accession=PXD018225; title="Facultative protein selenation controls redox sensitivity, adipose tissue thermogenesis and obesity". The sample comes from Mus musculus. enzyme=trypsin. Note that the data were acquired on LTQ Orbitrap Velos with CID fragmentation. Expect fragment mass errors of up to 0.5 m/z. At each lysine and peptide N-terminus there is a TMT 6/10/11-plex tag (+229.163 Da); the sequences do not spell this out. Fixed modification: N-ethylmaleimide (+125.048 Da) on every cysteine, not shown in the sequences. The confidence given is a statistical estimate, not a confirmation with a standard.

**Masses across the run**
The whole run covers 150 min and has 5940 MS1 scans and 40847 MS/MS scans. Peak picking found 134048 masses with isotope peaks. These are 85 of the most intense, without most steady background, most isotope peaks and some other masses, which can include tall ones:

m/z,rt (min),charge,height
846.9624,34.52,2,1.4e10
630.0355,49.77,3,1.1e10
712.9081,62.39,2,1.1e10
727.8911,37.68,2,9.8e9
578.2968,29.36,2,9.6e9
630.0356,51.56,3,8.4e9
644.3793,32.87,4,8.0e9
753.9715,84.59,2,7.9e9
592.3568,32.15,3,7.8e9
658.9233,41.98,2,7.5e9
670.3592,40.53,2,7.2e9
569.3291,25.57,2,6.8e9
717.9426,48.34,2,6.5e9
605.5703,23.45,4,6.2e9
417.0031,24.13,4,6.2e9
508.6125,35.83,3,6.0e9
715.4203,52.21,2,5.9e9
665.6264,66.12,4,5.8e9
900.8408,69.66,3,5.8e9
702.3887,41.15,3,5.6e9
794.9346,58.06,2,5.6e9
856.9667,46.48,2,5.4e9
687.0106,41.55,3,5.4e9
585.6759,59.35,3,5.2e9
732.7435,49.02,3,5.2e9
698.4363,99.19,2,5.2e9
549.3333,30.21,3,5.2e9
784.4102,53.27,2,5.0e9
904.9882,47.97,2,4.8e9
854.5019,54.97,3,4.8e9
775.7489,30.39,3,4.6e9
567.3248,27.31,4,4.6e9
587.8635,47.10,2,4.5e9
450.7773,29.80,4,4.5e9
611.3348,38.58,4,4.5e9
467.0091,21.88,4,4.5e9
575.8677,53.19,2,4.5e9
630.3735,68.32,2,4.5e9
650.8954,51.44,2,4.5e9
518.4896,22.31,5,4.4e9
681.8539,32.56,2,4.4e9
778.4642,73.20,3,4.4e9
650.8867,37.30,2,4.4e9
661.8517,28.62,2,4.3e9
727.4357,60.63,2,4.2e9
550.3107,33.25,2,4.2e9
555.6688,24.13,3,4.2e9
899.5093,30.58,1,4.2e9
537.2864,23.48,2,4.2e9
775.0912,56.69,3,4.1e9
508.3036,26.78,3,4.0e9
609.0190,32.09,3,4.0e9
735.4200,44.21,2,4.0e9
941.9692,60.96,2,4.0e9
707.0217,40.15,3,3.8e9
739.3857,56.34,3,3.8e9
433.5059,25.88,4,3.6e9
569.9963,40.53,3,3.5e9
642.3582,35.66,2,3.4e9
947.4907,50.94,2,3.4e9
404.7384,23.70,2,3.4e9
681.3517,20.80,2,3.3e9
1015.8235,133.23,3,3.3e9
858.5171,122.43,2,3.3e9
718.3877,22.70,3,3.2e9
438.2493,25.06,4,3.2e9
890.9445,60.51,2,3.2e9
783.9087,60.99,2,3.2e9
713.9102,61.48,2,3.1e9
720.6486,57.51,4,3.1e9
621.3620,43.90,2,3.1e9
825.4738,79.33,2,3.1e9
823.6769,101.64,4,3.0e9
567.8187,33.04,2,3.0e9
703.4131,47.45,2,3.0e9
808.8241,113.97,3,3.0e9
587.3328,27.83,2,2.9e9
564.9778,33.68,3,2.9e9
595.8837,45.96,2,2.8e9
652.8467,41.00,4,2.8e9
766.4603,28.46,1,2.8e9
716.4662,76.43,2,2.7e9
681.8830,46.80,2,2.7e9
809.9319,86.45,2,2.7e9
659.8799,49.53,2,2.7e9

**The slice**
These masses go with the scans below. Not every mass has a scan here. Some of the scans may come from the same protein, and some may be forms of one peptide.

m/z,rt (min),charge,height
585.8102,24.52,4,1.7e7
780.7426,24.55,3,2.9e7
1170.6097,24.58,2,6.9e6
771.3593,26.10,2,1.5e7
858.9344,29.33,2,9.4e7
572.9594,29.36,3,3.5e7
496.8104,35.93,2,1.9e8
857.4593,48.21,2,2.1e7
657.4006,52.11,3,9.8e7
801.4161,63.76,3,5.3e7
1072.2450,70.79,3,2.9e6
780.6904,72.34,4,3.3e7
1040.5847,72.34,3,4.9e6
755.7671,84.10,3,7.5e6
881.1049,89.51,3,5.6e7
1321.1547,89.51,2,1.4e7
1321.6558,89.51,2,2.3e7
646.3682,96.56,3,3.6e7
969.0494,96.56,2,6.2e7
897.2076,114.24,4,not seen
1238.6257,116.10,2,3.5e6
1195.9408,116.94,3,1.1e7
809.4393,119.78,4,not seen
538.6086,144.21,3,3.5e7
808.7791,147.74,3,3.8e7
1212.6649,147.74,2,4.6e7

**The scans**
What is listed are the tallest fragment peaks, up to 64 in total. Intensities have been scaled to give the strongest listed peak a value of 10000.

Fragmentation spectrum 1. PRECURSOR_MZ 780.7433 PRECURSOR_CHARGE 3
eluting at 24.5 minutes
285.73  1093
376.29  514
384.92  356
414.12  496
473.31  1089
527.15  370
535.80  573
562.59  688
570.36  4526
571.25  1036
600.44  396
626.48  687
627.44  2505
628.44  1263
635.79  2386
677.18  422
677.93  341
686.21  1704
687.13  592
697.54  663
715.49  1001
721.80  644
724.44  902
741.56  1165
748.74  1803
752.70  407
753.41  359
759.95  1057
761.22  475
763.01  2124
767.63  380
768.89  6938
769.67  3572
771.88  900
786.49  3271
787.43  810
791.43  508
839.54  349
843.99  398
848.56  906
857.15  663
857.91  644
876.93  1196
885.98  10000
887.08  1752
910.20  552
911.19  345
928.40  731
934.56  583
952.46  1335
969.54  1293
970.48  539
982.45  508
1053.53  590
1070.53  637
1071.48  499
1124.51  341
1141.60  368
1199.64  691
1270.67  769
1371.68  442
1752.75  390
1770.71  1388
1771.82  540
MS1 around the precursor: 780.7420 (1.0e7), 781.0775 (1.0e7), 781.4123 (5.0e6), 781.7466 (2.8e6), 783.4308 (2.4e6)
Peptide matches:
1. AAGAGASAPSTQATCNGPPK, secure, 99%
Protein: Leucine-rich repeat and calponin homology domain-containing protein 4 (Lrch4, Q921G6)
Assignments: 285.73 is y_3²⁺, 376.29 is y_1, 473.31 is y_2, 535.80 is y_7²⁺, 570.36 is y_3, 571.25 is y_3+i, 627.44 is y_4, 635.79 is b_13²⁺, 686.21 is y_10²⁺ or b_14²⁺, 715.49 is b_7, 724.44 is y_5-NH3, 741.56 is y_5, 768.89 is y_12-H2O²⁺, 786.49 is b_8, 787.43 is b_8+i, 791.43 is b_15-H2O²⁺, 848.56 is b_16-H2O²⁺ or y_14-NH3²⁺, 857.15 is y_14²⁺, 876.93 is b_17-H2O²⁺, 885.98 is b_17²⁺, 934.56 is b_18²⁺, 952.46 is y_6-NH3 or b_10-H2O, 969.54 is y_6, 1070.53 is y_7, 1124.51 is y_8-NH3, 1141.60 is y_8, 1199.64 is b_12, 1270.67 is b_13, 1371.68 is b_14

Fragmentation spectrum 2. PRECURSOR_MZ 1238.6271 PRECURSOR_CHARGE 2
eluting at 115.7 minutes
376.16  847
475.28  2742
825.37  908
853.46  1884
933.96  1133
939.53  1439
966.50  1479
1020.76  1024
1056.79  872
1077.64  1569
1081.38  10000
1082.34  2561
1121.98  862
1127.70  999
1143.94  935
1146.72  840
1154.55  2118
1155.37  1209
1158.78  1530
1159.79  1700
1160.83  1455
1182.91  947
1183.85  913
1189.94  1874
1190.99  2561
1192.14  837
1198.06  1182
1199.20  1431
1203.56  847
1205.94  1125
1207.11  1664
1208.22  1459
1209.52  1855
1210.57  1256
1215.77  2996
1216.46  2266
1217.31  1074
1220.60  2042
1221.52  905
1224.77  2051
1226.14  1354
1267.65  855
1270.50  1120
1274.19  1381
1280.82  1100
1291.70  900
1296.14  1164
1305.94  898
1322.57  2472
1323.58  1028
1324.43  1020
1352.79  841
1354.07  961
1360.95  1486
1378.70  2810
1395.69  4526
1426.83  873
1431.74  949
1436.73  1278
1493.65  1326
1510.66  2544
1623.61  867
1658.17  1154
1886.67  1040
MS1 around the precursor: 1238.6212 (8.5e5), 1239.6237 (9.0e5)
Peptide matches:
1. MTCYIDQLNTWYDVK, secure, 99%
Protein: WASH complex subunit 5 (Washc5, Q8C2E7)
Assignments: 376.16 is y_1, 475.28 is y_2, 825.37 is a_4, 853.46 is b_4, 939.53 is y_5, 966.50 is b_5, 1081.38 is b_6, 1082.34 is b_6+i, 1154.55 is y_7, 1155.37 is y_7+i, 1209.52 is b_7, 1210.57 is b_7+i, 1267.65 is y_8, 1322.57 is b_8, 1323.58 is b_8+i, 1378.70 is y_9-NH3, 1395.69 is y_9, 1436.73 is b_9, 1510.66 is y_10, 1886.67 is b_12

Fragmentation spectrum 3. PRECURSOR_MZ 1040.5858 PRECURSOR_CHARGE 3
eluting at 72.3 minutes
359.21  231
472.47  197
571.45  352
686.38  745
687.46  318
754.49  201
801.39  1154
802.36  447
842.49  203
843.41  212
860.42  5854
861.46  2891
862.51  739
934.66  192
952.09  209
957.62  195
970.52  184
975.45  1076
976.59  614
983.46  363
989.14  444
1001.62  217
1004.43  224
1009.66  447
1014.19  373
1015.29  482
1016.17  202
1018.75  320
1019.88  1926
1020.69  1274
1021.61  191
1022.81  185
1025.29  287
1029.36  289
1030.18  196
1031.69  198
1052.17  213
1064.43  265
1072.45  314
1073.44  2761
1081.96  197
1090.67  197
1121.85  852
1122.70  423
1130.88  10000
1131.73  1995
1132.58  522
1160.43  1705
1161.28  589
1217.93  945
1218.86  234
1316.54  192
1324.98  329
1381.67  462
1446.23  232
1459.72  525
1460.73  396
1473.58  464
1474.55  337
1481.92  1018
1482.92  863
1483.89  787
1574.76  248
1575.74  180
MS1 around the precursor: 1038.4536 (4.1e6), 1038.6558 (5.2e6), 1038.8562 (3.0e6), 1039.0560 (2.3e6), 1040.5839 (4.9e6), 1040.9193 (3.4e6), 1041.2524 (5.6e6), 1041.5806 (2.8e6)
Peptide matches:
1. ELVDDSITNVKKDDPMLLSSGR, secure, 99%
Protein: Protein-L-isoaspartate(D-aspartate) O-methyltransferase (Pcmt1, P23506)
Assignments: 359.21 is b_1, 571.45 is b_3, 686.38 is b_4, 687.46 is b_4+i, 801.39 is b_5, 802.36 is b_5+i, 842.49 is y_8-H2O, 843.41 is y_8-NH3, 860.42 is y_8, 861.46 is y_8+i, 975.45 is y_9, 976.59 is y_9+i, 983.46 is b_7-H2O, 1001.62 is b_7, 1009.66 is y_14²⁺, 1072.45 is y_10-H2O, 1073.44 is y_10-NH3 or b_13²⁺, 1121.85 is b_14-H2O²⁺, 1130.88 is b_14²⁺, 1160.43 is y_17²⁺, 1217.93 is y_18²⁺, 1324.98 is y_20²⁺, 1473.58 is b_21²⁺

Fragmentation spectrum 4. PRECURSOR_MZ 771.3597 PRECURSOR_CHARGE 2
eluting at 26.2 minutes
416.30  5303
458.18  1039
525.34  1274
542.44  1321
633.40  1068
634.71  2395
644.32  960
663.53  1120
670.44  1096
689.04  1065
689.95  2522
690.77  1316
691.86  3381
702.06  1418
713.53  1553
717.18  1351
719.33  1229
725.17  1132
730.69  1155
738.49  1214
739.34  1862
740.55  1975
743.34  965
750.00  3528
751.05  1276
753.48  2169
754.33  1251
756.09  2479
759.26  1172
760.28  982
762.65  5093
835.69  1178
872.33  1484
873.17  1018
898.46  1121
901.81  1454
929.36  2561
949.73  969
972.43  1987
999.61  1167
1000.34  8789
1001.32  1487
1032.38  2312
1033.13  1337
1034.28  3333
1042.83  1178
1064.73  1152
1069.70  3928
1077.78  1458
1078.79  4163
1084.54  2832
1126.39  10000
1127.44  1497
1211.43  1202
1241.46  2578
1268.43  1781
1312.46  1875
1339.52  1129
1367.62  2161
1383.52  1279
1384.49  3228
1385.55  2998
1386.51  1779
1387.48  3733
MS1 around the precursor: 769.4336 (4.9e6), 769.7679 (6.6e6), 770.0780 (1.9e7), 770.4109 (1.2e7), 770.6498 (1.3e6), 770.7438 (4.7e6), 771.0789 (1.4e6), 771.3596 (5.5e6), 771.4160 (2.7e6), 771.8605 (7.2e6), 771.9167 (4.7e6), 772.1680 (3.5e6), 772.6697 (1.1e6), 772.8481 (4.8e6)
Peptide matches:
1. ADCCGAPNGVR, secure, 99%
Protein: Sphingosine-1-phosphate phosphatase 1 (Sgpp1, Q9JI99)
Assignments: 416.30 is b_2, 644.32 is b_3, 670.44 is y_7, 762.65 is precursor-H2O²⁺, 872.33 is b_4, 873.17 is b_4+i, 898.46 is y_8, 929.36 is b_5, 972.43 is a_6, 1000.34 is b_6, 1001.32 is b_6+i, 1126.39 is y_9, 1127.44 is y_9+i, 1211.43 is b_8, 1241.46 is y_10, 1268.43 is b_9, 1367.62 is b_10

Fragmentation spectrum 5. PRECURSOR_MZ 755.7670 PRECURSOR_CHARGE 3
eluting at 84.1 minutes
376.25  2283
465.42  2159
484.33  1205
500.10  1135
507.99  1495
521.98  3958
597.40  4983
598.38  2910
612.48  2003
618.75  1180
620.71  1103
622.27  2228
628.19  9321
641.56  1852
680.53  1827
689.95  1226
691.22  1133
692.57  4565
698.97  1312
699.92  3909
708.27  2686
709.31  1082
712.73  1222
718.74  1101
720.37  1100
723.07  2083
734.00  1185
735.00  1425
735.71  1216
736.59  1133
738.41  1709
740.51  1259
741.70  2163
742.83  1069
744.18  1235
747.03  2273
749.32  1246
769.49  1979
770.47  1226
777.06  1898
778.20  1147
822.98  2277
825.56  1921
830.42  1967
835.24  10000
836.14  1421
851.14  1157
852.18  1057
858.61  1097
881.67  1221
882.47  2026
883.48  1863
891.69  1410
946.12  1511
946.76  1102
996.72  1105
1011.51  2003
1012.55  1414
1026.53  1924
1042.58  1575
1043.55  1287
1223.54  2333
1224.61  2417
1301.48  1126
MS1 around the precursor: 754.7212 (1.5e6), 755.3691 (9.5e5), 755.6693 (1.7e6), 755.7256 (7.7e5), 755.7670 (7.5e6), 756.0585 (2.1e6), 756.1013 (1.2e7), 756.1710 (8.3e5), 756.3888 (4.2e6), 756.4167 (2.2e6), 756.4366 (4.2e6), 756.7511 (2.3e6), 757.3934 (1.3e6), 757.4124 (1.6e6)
Peptide matches:
1. RNQLSTLPDELGDLPLVR, secure, 99%
Protein: Leucine-rich repeat and calponin homology domain-containing protein 4 (Lrch4, Q921G6)
Assignments: 465.42 is b_6²⁺, 484.33 is y_4, 500.10 is b_2, 521.98 is b_7²⁺, 597.40 is y_5, 612.48 is y_11²⁺, 628.19 is b_3 or b_9²⁺, 692.57 is b_10²⁺, 769.49 is y_7, 770.47 is y_7+i, 835.24 is b_13²⁺, 882.47 is y_8, 891.69 is b_14²⁺, 996.72 is b_16²⁺, 1011.51 is y_9, 1012.55 is y_9+i, 1042.58 is b_7, 1043.55 is b_7+i, 1223.54 is y_11

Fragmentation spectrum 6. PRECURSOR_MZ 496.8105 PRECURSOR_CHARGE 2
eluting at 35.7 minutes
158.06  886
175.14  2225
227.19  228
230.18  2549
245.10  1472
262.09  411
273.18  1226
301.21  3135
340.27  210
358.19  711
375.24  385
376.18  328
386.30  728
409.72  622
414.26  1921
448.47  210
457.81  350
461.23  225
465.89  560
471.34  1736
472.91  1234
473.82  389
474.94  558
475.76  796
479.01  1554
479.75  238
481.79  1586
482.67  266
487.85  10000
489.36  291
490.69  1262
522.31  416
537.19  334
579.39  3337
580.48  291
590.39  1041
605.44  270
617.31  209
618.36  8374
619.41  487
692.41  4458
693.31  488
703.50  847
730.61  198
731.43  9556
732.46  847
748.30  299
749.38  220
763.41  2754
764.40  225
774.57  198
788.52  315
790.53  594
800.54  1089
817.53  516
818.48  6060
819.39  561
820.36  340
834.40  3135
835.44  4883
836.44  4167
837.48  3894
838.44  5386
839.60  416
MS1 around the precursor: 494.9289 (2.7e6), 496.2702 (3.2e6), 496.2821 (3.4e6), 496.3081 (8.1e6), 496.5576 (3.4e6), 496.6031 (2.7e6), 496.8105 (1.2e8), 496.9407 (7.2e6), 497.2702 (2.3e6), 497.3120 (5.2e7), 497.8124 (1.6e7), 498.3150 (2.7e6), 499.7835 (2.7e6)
Peptide matches:
1. AIGFLSR, secure, 99%
Protein: Transmembrane protein 186 (Tmem186, Q9CR76)
Assignments: 158.06 is y_1-NH3, 175.14 is y_1, 245.10 is y_2-NH3, 262.09 is y_2, 273.18 is a_1, 301.21 is b_1, 358.19 is y_3-NH3, 375.24 is y_3, 386.30 is a_2, 414.26 is b_2, 471.34 is b_3, 487.85 is precursor-H2O²⁺, 522.31 is y_4, 579.39 is y_5, 580.48 is y_5+i, 590.39 is a_4, 618.36 is b_4, 619.41 is b_4+i, 692.41 is y_6, 693.31 is y_6+i, 703.50 is a_5, 731.43 is b_5, 732.46 is b_5+i, 790.53 is a_6, 800.54 is b_6-H2O, 818.48 is b_6, 819.39 is b_6+i

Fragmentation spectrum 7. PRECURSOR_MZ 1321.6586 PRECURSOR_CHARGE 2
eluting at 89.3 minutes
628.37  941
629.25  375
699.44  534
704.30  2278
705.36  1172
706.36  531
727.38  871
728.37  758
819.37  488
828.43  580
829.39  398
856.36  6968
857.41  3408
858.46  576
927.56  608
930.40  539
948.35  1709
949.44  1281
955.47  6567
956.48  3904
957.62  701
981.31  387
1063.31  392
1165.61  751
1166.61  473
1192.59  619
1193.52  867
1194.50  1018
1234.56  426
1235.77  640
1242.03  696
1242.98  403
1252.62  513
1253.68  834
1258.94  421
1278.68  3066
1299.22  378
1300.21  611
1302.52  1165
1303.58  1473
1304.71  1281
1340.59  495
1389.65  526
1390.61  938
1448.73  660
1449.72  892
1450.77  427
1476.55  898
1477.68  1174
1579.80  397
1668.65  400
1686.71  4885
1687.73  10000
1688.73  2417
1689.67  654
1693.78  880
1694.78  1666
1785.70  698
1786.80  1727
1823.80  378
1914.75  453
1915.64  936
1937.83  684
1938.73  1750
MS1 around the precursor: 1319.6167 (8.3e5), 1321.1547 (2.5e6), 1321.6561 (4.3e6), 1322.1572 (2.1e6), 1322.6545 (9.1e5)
Peptide matches:
1. LCGVEVPLSSPAADEDAETEVR selected as M+1, secure, 99%
Protein: Sphingosine-1-phosphate phosphatase 1 (Sgpp1, Q9JI99)
Assignments: 628.37 is b_3, 629.25 is b_3+i, 699.44 is a_4, 704.30 is y_6, 705.36 is y_6+i, 727.38 is b_4, 819.37 is y_7, 828.43 is a_5, 856.36 is b_5, 857.41 is b_5+i, 927.56 is a_6, 930.40 is y_8-H2O, 948.35 is y_8, 949.44 is y_8+i, 955.47 is b_6, 956.48 is b_6+i, 1063.31 is y_9, 1165.61 is b_8, 1166.61 is b_8+i, 1234.56 is b_9-H2O, 1252.62 is b_9, 1302.52 is y_12, 1389.65 is y_13, 1476.55 is y_14, 1668.65 is y_16-H2O, 1686.71 is y_16, 1693.78 is b_14, 1785.70 is y_17, 1914.75 is y_18, 1937.83 is b_16

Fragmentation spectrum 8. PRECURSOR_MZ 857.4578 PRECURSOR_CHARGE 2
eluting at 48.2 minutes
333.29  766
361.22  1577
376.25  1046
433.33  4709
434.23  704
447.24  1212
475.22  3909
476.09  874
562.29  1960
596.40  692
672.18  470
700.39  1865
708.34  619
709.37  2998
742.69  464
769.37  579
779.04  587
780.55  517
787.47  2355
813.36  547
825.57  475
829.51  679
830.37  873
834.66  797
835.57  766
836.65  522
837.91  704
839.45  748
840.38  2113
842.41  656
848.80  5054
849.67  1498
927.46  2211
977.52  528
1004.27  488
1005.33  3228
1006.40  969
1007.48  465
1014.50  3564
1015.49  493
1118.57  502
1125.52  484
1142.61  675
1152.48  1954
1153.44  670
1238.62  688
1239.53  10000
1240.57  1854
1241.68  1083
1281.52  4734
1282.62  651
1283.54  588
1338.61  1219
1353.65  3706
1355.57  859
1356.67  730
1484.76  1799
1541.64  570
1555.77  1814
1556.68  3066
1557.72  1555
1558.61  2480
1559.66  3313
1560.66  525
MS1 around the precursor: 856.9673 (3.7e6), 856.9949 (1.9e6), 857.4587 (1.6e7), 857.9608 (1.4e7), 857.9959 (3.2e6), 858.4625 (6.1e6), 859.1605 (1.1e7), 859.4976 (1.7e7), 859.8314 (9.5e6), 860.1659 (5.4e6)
Peptide matches:
1. MNPQSAFFQ(deam)GK, secure, 99%
Protein: Sterol carrier protein 2 (Scp2, P32020)
Assignments: 333.29 is a_1, 361.22 is b_1, 376.25 is y_1, 433.33 is y_2, 434.23 is y_2+i, 447.24 is a_2, 475.22 is b_2, 476.09 is b_2+i, 562.29 is y_3, 700.39 is b_4, 709.37 is y_4, 769.37 is b_5-H2O, 787.47 is b_5, 830.37 is a_6, 839.45 is y_5-NH3, 840.38 is b_6-H2O, 848.80 is precursor-H2O²⁺, 927.46 is y_6, 977.52 is a_7, 1005.33 is b_7, 1006.40 is b_7+i, 1014.50 is y_7, 1015.49 is y_7+i, 1125.52 is y_8-NH3, 1142.61 is y_8, 1152.48 is b_8, 1153.44 is b_8+i, 1239.53 is y_9, 1240.57 is y_9+i, 1281.52 is b_9, 1282.62 is b_9+i, 1338.61 is b_10, 1353.65 is y_10

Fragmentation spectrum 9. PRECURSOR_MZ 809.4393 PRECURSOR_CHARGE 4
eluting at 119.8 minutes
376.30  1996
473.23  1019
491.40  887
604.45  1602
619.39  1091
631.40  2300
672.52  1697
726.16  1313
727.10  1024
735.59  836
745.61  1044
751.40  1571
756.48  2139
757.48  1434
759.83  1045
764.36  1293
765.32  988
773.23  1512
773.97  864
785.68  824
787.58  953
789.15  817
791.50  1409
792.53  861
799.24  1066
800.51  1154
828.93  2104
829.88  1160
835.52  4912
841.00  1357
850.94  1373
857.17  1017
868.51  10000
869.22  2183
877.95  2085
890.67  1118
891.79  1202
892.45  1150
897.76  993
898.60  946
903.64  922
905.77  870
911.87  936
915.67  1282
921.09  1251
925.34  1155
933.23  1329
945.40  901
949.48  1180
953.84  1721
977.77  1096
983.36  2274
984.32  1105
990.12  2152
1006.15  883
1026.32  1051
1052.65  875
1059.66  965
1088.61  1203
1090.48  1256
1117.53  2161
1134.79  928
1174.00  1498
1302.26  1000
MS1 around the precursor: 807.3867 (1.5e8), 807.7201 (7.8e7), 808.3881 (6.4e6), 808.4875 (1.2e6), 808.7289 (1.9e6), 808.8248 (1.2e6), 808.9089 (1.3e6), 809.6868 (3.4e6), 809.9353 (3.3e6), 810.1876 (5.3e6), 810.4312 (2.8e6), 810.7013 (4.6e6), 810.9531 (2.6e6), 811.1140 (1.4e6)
Peptide matches:
1. VVMITGDNPLTACHVAQELHFIDK, secure, 99%
Protein: Endoplasmic reticulum transmembrane helix translocase (Atp13a1, Q9EPE9)
Assignments: 376.30 is y_1, 491.40 is y_2, 604.45 is y_3, 672.52 is b_4, 751.40 is y_4, 835.52 is b_13²⁺, 897.76 is y_12²⁺, 933.23 is y_13²⁺, 945.40 is b_7, 953.84 is b_15²⁺ or b_23³⁺, 1059.66 is b_8, 1088.61 is y_16²⁺, 1117.53 is b_18²⁺

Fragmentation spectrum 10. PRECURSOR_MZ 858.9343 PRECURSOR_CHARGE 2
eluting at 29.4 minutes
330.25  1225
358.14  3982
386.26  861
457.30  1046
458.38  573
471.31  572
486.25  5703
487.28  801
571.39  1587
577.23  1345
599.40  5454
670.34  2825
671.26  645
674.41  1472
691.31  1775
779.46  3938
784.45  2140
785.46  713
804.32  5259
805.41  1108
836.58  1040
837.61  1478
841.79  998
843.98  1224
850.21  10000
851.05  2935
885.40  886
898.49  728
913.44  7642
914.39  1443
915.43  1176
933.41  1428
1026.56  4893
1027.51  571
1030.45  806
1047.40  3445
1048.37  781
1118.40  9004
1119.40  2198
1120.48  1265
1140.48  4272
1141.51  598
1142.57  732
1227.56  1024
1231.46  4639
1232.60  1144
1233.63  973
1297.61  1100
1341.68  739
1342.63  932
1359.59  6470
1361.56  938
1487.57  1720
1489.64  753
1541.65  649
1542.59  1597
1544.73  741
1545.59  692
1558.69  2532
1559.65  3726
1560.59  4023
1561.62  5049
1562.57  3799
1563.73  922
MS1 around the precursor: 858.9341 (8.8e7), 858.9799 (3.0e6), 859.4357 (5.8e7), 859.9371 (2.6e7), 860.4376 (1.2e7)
Peptide matches:
1. QQIANELNSSCR, secure, 99%
Protein: WASH complex subunit 5 (Washc5, Q8C2E7)
Assignments: 330.25 is a_1, 358.14 is b_1, 486.25 is b_2, 487.28 is b_2+i, 571.39 is a_3, 577.23 is y_4, 599.40 is b_3, 670.34 is b_4, 671.26 is b_4+i, 691.31 is y_5, 784.45 is b_5, 785.46 is b_5+i, 804.32 is y_6, 805.41 is y_6+i, 850.21 is precursor-H2O²⁺, 913.44 is b_6, 914.39 is b_6+i, 933.41 is y_7, 1026.56 is b_7, 1027.51 is b_7+i, 1030.45 is y_8-NH3, 1047.40 is y_8, 1048.37 is y_8+i, 1118.40 is y_9, 1119.40 is y_9+i, 1140.48 is b_8, 1141.51 is b_8+i, 1227.56 is b_9, 1231.46 is y_10, 1232.60 is y_10+i, 1297.61 is b_10-NH3, 1341.68 is y_11-H2O, 1342.63 is y_11-NH3, 1359.59 is y_11, 1542.59 is b_11

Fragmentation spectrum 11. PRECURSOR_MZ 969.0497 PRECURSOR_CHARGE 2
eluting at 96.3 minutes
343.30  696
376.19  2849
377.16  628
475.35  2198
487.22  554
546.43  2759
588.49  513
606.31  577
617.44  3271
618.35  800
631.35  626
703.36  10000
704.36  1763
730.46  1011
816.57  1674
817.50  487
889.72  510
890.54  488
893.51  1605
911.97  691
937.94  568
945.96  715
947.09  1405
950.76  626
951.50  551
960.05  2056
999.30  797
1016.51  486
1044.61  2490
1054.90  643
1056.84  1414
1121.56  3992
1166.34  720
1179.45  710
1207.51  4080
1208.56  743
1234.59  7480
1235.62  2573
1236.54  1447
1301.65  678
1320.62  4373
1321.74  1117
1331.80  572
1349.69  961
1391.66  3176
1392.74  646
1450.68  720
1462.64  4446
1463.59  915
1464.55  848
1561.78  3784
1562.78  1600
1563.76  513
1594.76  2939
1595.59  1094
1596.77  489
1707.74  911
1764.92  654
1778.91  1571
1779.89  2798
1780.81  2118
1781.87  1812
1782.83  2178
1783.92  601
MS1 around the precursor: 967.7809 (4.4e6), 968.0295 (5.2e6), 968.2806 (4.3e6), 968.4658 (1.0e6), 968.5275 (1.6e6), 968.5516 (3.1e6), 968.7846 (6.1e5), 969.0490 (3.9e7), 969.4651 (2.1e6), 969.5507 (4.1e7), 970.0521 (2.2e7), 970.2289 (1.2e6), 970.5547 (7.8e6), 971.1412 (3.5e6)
Peptide matches:
1. LGSTDLCYIAAVK, secure, 99%
Protein: Endoplasmic reticulum transmembrane helix translocase (Atp13a1, Q9EPE9)
Assignments: 343.30 is b_1, 376.19 is y_1, 377.16 is y_1+i, 475.35 is y_2, 487.22 is b_3, 546.43 is y_3, 588.49 is b_4, 617.44 is y_4, 618.35 is y_4+i, 703.36 is b_5, 704.36 is b_5+i, 730.46 is y_5, 816.57 is b_6, 817.50 is b_6+i, 893.51 is y_6, 960.05 is precursor-H2O²⁺, 1016.51 is a_7, 1044.61 is b_7, 1121.56 is y_7, 1207.51 is b_8, 1208.56 is b_8+i, 1234.59 is y_8, 1235.62 is y_8+i, 1320.62 is b_9, 1321.74 is b_9+i, 1331.80 is y_9-H2O, 1349.69 is y_9, 1391.66 is b_10, 1392.74 is b_10+i, 1450.68 is y_10, 1462.64 is b_11, 1463.59 is b_11+i, 1561.78 is b_12, 1562.78 is b_12+i, 1594.76 is y_12, 1595.59 is y_12+i

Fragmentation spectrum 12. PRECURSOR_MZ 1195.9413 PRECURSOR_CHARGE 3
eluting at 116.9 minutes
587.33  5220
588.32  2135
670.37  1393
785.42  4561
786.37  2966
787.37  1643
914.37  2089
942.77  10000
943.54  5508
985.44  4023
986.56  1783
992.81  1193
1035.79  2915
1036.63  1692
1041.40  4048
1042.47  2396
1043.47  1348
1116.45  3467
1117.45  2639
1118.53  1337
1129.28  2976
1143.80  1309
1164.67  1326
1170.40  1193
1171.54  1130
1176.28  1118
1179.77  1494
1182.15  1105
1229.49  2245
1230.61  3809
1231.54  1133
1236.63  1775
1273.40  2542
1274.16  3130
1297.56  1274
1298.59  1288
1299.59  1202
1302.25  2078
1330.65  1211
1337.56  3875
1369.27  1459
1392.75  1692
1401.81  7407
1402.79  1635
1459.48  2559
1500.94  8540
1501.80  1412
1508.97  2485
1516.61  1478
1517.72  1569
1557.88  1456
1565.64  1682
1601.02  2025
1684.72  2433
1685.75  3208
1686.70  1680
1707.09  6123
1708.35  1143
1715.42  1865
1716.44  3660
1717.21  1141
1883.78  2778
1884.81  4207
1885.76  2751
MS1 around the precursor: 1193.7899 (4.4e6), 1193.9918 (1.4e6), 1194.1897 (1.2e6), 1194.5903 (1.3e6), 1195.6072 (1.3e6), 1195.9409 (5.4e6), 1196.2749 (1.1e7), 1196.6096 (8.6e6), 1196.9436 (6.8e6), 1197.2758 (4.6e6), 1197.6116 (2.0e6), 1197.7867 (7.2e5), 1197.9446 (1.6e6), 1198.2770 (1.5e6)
Peptide matches:
1. CIVDEAMLTGESVPQMKEPIEDLSPDR, probable, 90%
Protein: Endoplasmic reticulum transmembrane helix translocase (Atp13a1, Q9EPE9)
Assignments: 587.33 is y_5, 588.32 is y_5+i, 670.37 is b_3, 785.42 is b_4, 786.37 is b_4+i, 914.37 is b_5, 942.77 is y_14²⁺, 985.44 is b_6, 986.56 is b_6+i, 1035.79 is y_16²⁺, 1041.40 is y_9, 1042.47 is y_9+i, 1116.45 is b_7, 1117.45 is b_7+i, 1170.40 is y_10, 1229.49 is b_8, 1273.40 is b_18²⁺, 1330.65 is b_9, 1369.27 is b_20-H2O²⁺, 1516.61 is b_11, 1517.72 is b_11+i, 1684.72 is b_13-H2O, 1883.78 is y_14

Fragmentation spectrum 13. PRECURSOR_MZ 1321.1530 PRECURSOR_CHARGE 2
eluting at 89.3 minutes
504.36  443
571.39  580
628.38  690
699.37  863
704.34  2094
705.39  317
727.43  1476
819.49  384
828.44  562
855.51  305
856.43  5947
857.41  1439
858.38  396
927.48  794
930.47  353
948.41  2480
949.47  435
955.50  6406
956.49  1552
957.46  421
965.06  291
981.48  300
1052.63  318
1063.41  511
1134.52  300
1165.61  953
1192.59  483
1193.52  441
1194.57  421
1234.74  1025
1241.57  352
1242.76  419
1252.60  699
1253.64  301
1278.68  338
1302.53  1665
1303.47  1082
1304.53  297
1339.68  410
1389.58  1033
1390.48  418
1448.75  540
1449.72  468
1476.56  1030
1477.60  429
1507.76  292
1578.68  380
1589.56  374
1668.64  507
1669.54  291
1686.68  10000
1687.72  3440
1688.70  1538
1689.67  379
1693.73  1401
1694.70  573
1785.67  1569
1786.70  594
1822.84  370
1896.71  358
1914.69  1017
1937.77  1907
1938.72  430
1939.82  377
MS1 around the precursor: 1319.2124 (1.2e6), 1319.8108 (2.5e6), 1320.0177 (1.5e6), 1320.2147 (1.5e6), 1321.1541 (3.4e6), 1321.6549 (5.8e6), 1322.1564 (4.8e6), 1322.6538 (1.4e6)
Peptide matches:
1. LCGVEVPLSSPAADEDAETEVR, secure, 99%
Protein: Sphingosine-1-phosphate phosphatase 1 (Sgpp1, Q9JI99)
Assignments: 504.36 is y_4, 571.39 is b_2, 628.38 is b_3, 699.37 is a_4, 704.34 is y_6, 705.39 is y_6+i, 727.43 is b_4, 819.49 is y_7, 828.44 is a_5, 856.43 is b_5, 857.41 is b_5+i, 927.48 is a_6, 930.47 is y_8-H2O, 948.41 is y_8, 949.47 is y_8+i, 955.50 is b_6, 956.49 is b_6+i, 1052.63 is b_7, 1063.41 is y_9, 1134.52 is y_10, 1165.61 is b_8, 1234.74 is b_9-H2O, 1252.60 is b_9, 1253.64 is b_9+i, 1302.53 is y_12, 1303.47 is y_12+i, 1339.68 is b_10, 1389.58 is y_13, 1390.48 is y_13+i, 1476.56 is y_14, 1477.60 is y_14+i, 1507.76 is b_12, 1578.68 is b_13, 1589.56 is y_15, 1668.64 is y_16-H2O, 1669.54 is y_16-H2O+i, 1686.68 is y_16, 1687.72 is y_16+i, 1693.73 is b_14, 1694.70 is b_14+i, 1785.67 is y_17, 1786.70 is y_17+i, 1822.84 is b_15, 1914.69 is y_18, 1937.77 is b_16, 1938.72 is b_16+i

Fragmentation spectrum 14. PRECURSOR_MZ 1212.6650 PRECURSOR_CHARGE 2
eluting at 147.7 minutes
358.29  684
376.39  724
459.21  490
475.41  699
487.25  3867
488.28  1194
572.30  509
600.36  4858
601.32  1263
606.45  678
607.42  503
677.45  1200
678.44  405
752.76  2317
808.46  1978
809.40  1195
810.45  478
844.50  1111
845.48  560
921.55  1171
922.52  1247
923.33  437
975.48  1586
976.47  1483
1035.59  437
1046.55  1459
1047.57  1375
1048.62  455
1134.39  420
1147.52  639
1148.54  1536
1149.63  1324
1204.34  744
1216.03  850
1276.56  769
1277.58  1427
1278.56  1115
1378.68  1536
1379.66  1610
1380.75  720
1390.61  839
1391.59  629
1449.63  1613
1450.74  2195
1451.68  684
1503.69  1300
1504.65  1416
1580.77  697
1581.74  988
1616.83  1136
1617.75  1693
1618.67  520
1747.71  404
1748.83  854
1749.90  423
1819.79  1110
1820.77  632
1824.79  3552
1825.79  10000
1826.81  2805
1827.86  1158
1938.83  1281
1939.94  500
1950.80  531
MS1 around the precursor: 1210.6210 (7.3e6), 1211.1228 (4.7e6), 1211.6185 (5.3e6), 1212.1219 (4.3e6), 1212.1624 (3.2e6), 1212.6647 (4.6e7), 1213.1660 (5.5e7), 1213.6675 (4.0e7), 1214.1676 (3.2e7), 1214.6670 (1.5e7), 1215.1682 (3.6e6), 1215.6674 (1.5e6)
Peptide matches:
1. QELPFMATENIIMAMVK, secure, 99%
Protein: Adenylosuccinate lyase (Adsl, P54822)
Assignments: 376.39 is y_1, 459.21 is a_2, 475.41 is y_2, 487.25 is b_2, 488.28 is b_2+i, 572.30 is a_3, 600.36 is b_3, 601.32 is b_3+i, 606.45 is y_3, 677.45 is y_4, 678.44 is y_4+i, 808.46 is y_5, 809.40 is y_5+i, 844.50 is b_5, 845.48 is b_5+i, 921.55 is y_6, 975.48 is b_6, 1046.55 is b_7, 1147.52 is b_8, 1148.54 is y_8, 1149.63 is y_8+i, 1276.56 is b_9, 1277.58 is y_9, 1278.56 is y_9+i, 1378.68 is y_10, 1379.66 is y_10+i, 1390.61 is b_10, 1391.59 is b_10+i, 1449.63 is y_11, 1503.69 is b_11, 1504.65 is b_11+i, 1580.77 is y_12, 1616.83 is b_12, 1747.71 is b_13, 1824.79 is y_14

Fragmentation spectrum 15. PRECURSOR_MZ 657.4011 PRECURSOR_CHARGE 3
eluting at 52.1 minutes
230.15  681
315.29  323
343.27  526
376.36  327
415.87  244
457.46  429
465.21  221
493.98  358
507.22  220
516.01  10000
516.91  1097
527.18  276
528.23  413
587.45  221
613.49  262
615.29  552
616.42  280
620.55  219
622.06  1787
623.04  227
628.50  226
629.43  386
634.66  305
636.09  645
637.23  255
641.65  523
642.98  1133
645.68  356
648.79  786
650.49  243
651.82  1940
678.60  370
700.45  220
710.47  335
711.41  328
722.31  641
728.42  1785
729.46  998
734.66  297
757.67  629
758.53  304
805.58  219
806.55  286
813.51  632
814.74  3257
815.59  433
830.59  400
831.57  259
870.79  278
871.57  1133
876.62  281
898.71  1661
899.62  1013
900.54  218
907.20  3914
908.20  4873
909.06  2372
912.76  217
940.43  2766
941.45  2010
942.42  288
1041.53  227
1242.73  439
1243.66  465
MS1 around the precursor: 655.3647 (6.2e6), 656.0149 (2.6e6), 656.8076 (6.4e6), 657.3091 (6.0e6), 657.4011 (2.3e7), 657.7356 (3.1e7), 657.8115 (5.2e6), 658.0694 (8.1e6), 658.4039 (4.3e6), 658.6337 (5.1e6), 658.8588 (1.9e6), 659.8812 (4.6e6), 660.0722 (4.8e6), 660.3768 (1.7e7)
Peptide matches:
1. LNASLPDTVGQLKR, secure, 99%
Protein: Ubiquitin domain-containing protein 1 (Ubtd1, Q91WB7)
Assignments: 315.29 is a_1, 343.27 is b_1, 516.01 is y_7²⁺, 528.23 is b_3, 615.29 is b_4, 616.42 is b_4+i, 622.06 is y_9²⁺, 678.60 is y_10²⁺, 710.47 is b_5-H2O, 728.42 is b_5, 729.46 is b_5+i, 757.67 is y_12²⁺, 813.51 is y_5-NH3, 814.74 is y_13²⁺, 830.59 is y_5, 831.57 is y_5+i, 898.71 is b_13²⁺, 940.43 is b_7, 941.45 is b_7+i, 1041.53 is b_8, 1242.73 is y_9

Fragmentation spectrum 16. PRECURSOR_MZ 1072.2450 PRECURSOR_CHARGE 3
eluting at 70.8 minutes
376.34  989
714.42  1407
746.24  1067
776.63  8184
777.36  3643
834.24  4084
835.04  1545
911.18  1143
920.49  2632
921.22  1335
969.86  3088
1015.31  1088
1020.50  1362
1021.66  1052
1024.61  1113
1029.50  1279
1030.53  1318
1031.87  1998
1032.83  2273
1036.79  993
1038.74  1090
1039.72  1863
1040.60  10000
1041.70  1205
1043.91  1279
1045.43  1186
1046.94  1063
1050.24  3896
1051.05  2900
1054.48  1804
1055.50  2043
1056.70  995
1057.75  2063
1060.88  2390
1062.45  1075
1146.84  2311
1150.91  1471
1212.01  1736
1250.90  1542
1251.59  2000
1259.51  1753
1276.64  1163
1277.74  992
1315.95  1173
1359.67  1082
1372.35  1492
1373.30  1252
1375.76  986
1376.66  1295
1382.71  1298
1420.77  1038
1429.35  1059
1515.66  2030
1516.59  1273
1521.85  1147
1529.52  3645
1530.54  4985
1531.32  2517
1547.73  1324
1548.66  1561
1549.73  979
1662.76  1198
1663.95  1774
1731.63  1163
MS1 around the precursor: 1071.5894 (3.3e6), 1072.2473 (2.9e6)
Peptide matches:
1. ELLESNFTLVGDDGTN(deam)KEATSTGK, favoured, 65%
Protein: PAT complex subunit CCDC47 (Ccdc47, Q9D024), if the peptide is right
Assignments: 376.34 is y_1, 714.42 is b_4, 777.36 is y_11²⁺, 834.24 is y_12²⁺, 911.18 is b_15²⁺, 920.49 is y_14²⁺, 969.86 is y_15²⁺, 1062.45 is b_7, 1150.91 is y_18²⁺, 1212.01 is b_18²⁺, 1251.59 is y_20²⁺, 1276.64 is b_9, 1277.74 is b_9+i, 1315.95 is y_21²⁺, 1372.35 is y_22²⁺, 1375.76 is b_10, 1382.71 is b_22-H2O²⁺, 1547.73 is b_12, 1548.66 is b_12+i, 1662.76 is b_13

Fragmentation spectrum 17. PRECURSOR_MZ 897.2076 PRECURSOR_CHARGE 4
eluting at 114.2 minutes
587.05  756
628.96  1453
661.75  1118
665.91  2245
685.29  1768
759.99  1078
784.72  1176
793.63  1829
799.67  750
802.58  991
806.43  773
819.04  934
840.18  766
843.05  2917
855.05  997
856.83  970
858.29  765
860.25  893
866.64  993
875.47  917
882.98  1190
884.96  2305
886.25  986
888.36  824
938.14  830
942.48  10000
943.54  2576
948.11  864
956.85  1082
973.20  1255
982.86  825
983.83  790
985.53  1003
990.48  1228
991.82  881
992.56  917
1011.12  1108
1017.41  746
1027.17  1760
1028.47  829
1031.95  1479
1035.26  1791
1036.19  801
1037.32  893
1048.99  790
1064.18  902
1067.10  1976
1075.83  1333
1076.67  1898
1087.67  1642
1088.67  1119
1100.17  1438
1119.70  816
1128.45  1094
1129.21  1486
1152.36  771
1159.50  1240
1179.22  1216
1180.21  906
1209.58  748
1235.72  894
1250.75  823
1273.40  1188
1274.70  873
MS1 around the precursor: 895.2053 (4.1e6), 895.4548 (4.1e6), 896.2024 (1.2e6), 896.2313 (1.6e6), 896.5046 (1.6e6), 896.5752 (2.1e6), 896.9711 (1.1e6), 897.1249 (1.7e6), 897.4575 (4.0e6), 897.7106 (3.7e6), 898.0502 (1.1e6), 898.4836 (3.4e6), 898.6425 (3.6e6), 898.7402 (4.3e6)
Same neutral mass as scan 12, in a different charge state, but 3 min earlier. The peaks in common include scan 12's b_6, b_18²⁺ and y_14²⁺.
Peptide matches:
1. CIVDEAMLTGESVPQMKEPIEDLSPDR, probable, 90%
Protein: Endoplasmic reticulum transmembrane helix translocase (Atp13a1, Q9EPE9)
Assignments: 942.48 is y_14²⁺, 985.53 is b_6, 1100.17 is y_17²⁺, 1179.22 is y_19²⁺, 1235.72 is y_20²⁺, 1273.40 is b_18²⁺

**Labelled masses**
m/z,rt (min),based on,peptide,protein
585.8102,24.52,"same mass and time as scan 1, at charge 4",AAGAGASAPSTQATCNGPPK,Lrch4
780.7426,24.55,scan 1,AAGAGASAPSTQATCNGPPK,Lrch4
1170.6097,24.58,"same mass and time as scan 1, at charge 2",AAGAGASAPSTQATCNGPPK,Lrch4
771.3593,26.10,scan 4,ADCCGAPNGVR,Sgpp1
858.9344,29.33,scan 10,QQIANELNSSCR,Washc5
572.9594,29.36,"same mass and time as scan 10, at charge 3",QQIANELNSSCR,Washc5
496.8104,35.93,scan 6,AIGFLSR,Tmem186
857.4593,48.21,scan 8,MNPQSAFFQ(deam)GK,Scp2
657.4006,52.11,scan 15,LNASLPDTVGQLKR,Ubtd1
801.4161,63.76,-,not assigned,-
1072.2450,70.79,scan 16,ELLESNFTLVGDDGTN(deam)KEATSTGK (uncertain),"Ccdc47, if the peptide is right"
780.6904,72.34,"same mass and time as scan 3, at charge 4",ELVDDSITNVKKDDPMLLSSGR,Pcmt1
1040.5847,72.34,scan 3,ELVDDSITNVKKDDPMLLSSGR,Pcmt1
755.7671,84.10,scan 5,RNQLSTLPDELGDLPLVR,Lrch4
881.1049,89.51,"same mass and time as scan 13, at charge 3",LCGVEVPLSSPAADEDAETEVR,Sgpp1
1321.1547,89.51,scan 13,LCGVEVPLSSPAADEDAETEVR,Sgpp1
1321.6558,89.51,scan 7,LCGVEVPLSSPAADEDAETEVR selected as M+1,Sgpp1
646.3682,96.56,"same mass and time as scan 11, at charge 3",LGSTDLCYIAAVK,Atp13a1
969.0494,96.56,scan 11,LGSTDLCYIAAVK,Atp13a1
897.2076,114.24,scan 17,CIVDEAMLTGESVPQMKEPIEDLSPDR,Atp13a1
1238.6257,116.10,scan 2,MTCYIDQLNTWYDVK,Washc5
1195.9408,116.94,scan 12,CIVDEAMLTGESVPQMKEPIEDLSPDR,Atp13a1
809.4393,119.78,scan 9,VVMITGDNPLTACHVAQELHFIDK,Atp13a1
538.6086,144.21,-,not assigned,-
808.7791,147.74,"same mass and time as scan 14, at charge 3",QELPFMATENIIMAMVK,Adsl
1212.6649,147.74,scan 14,QELPFMATENIIMAMVK,Adsl

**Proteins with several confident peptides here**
- Scans 1 and 5: 2 peptides of Leucine-rich repeat and calponin homology domain-containing protein 4 (Lrch4, Q921G6). These scans cover residues 191-208 and 440-459 of its 680 residues.
- Scans 2 and 10: 2 peptides of WASH complex subunit 5 (Washc5, Q8C2E7). These scans cover residues 836-850 and 959-970 of its 1159 residues.
- Scans 4, 7 and 13: 2 peptides of Sphingosine-1-phosphate phosphatase 1 (Sgpp1, Q9JI99). These scans cover residues 26-47 and 69-79 of its 430 residues.
- Scans 9, 11, 12 and 17: 3 peptides of Endoplasmic reticulum transmembrane helix translocase (Atp13a1, Q9EPE9). These scans cover residues 342-368, 639-651 and 740-763 of its 1200 residues.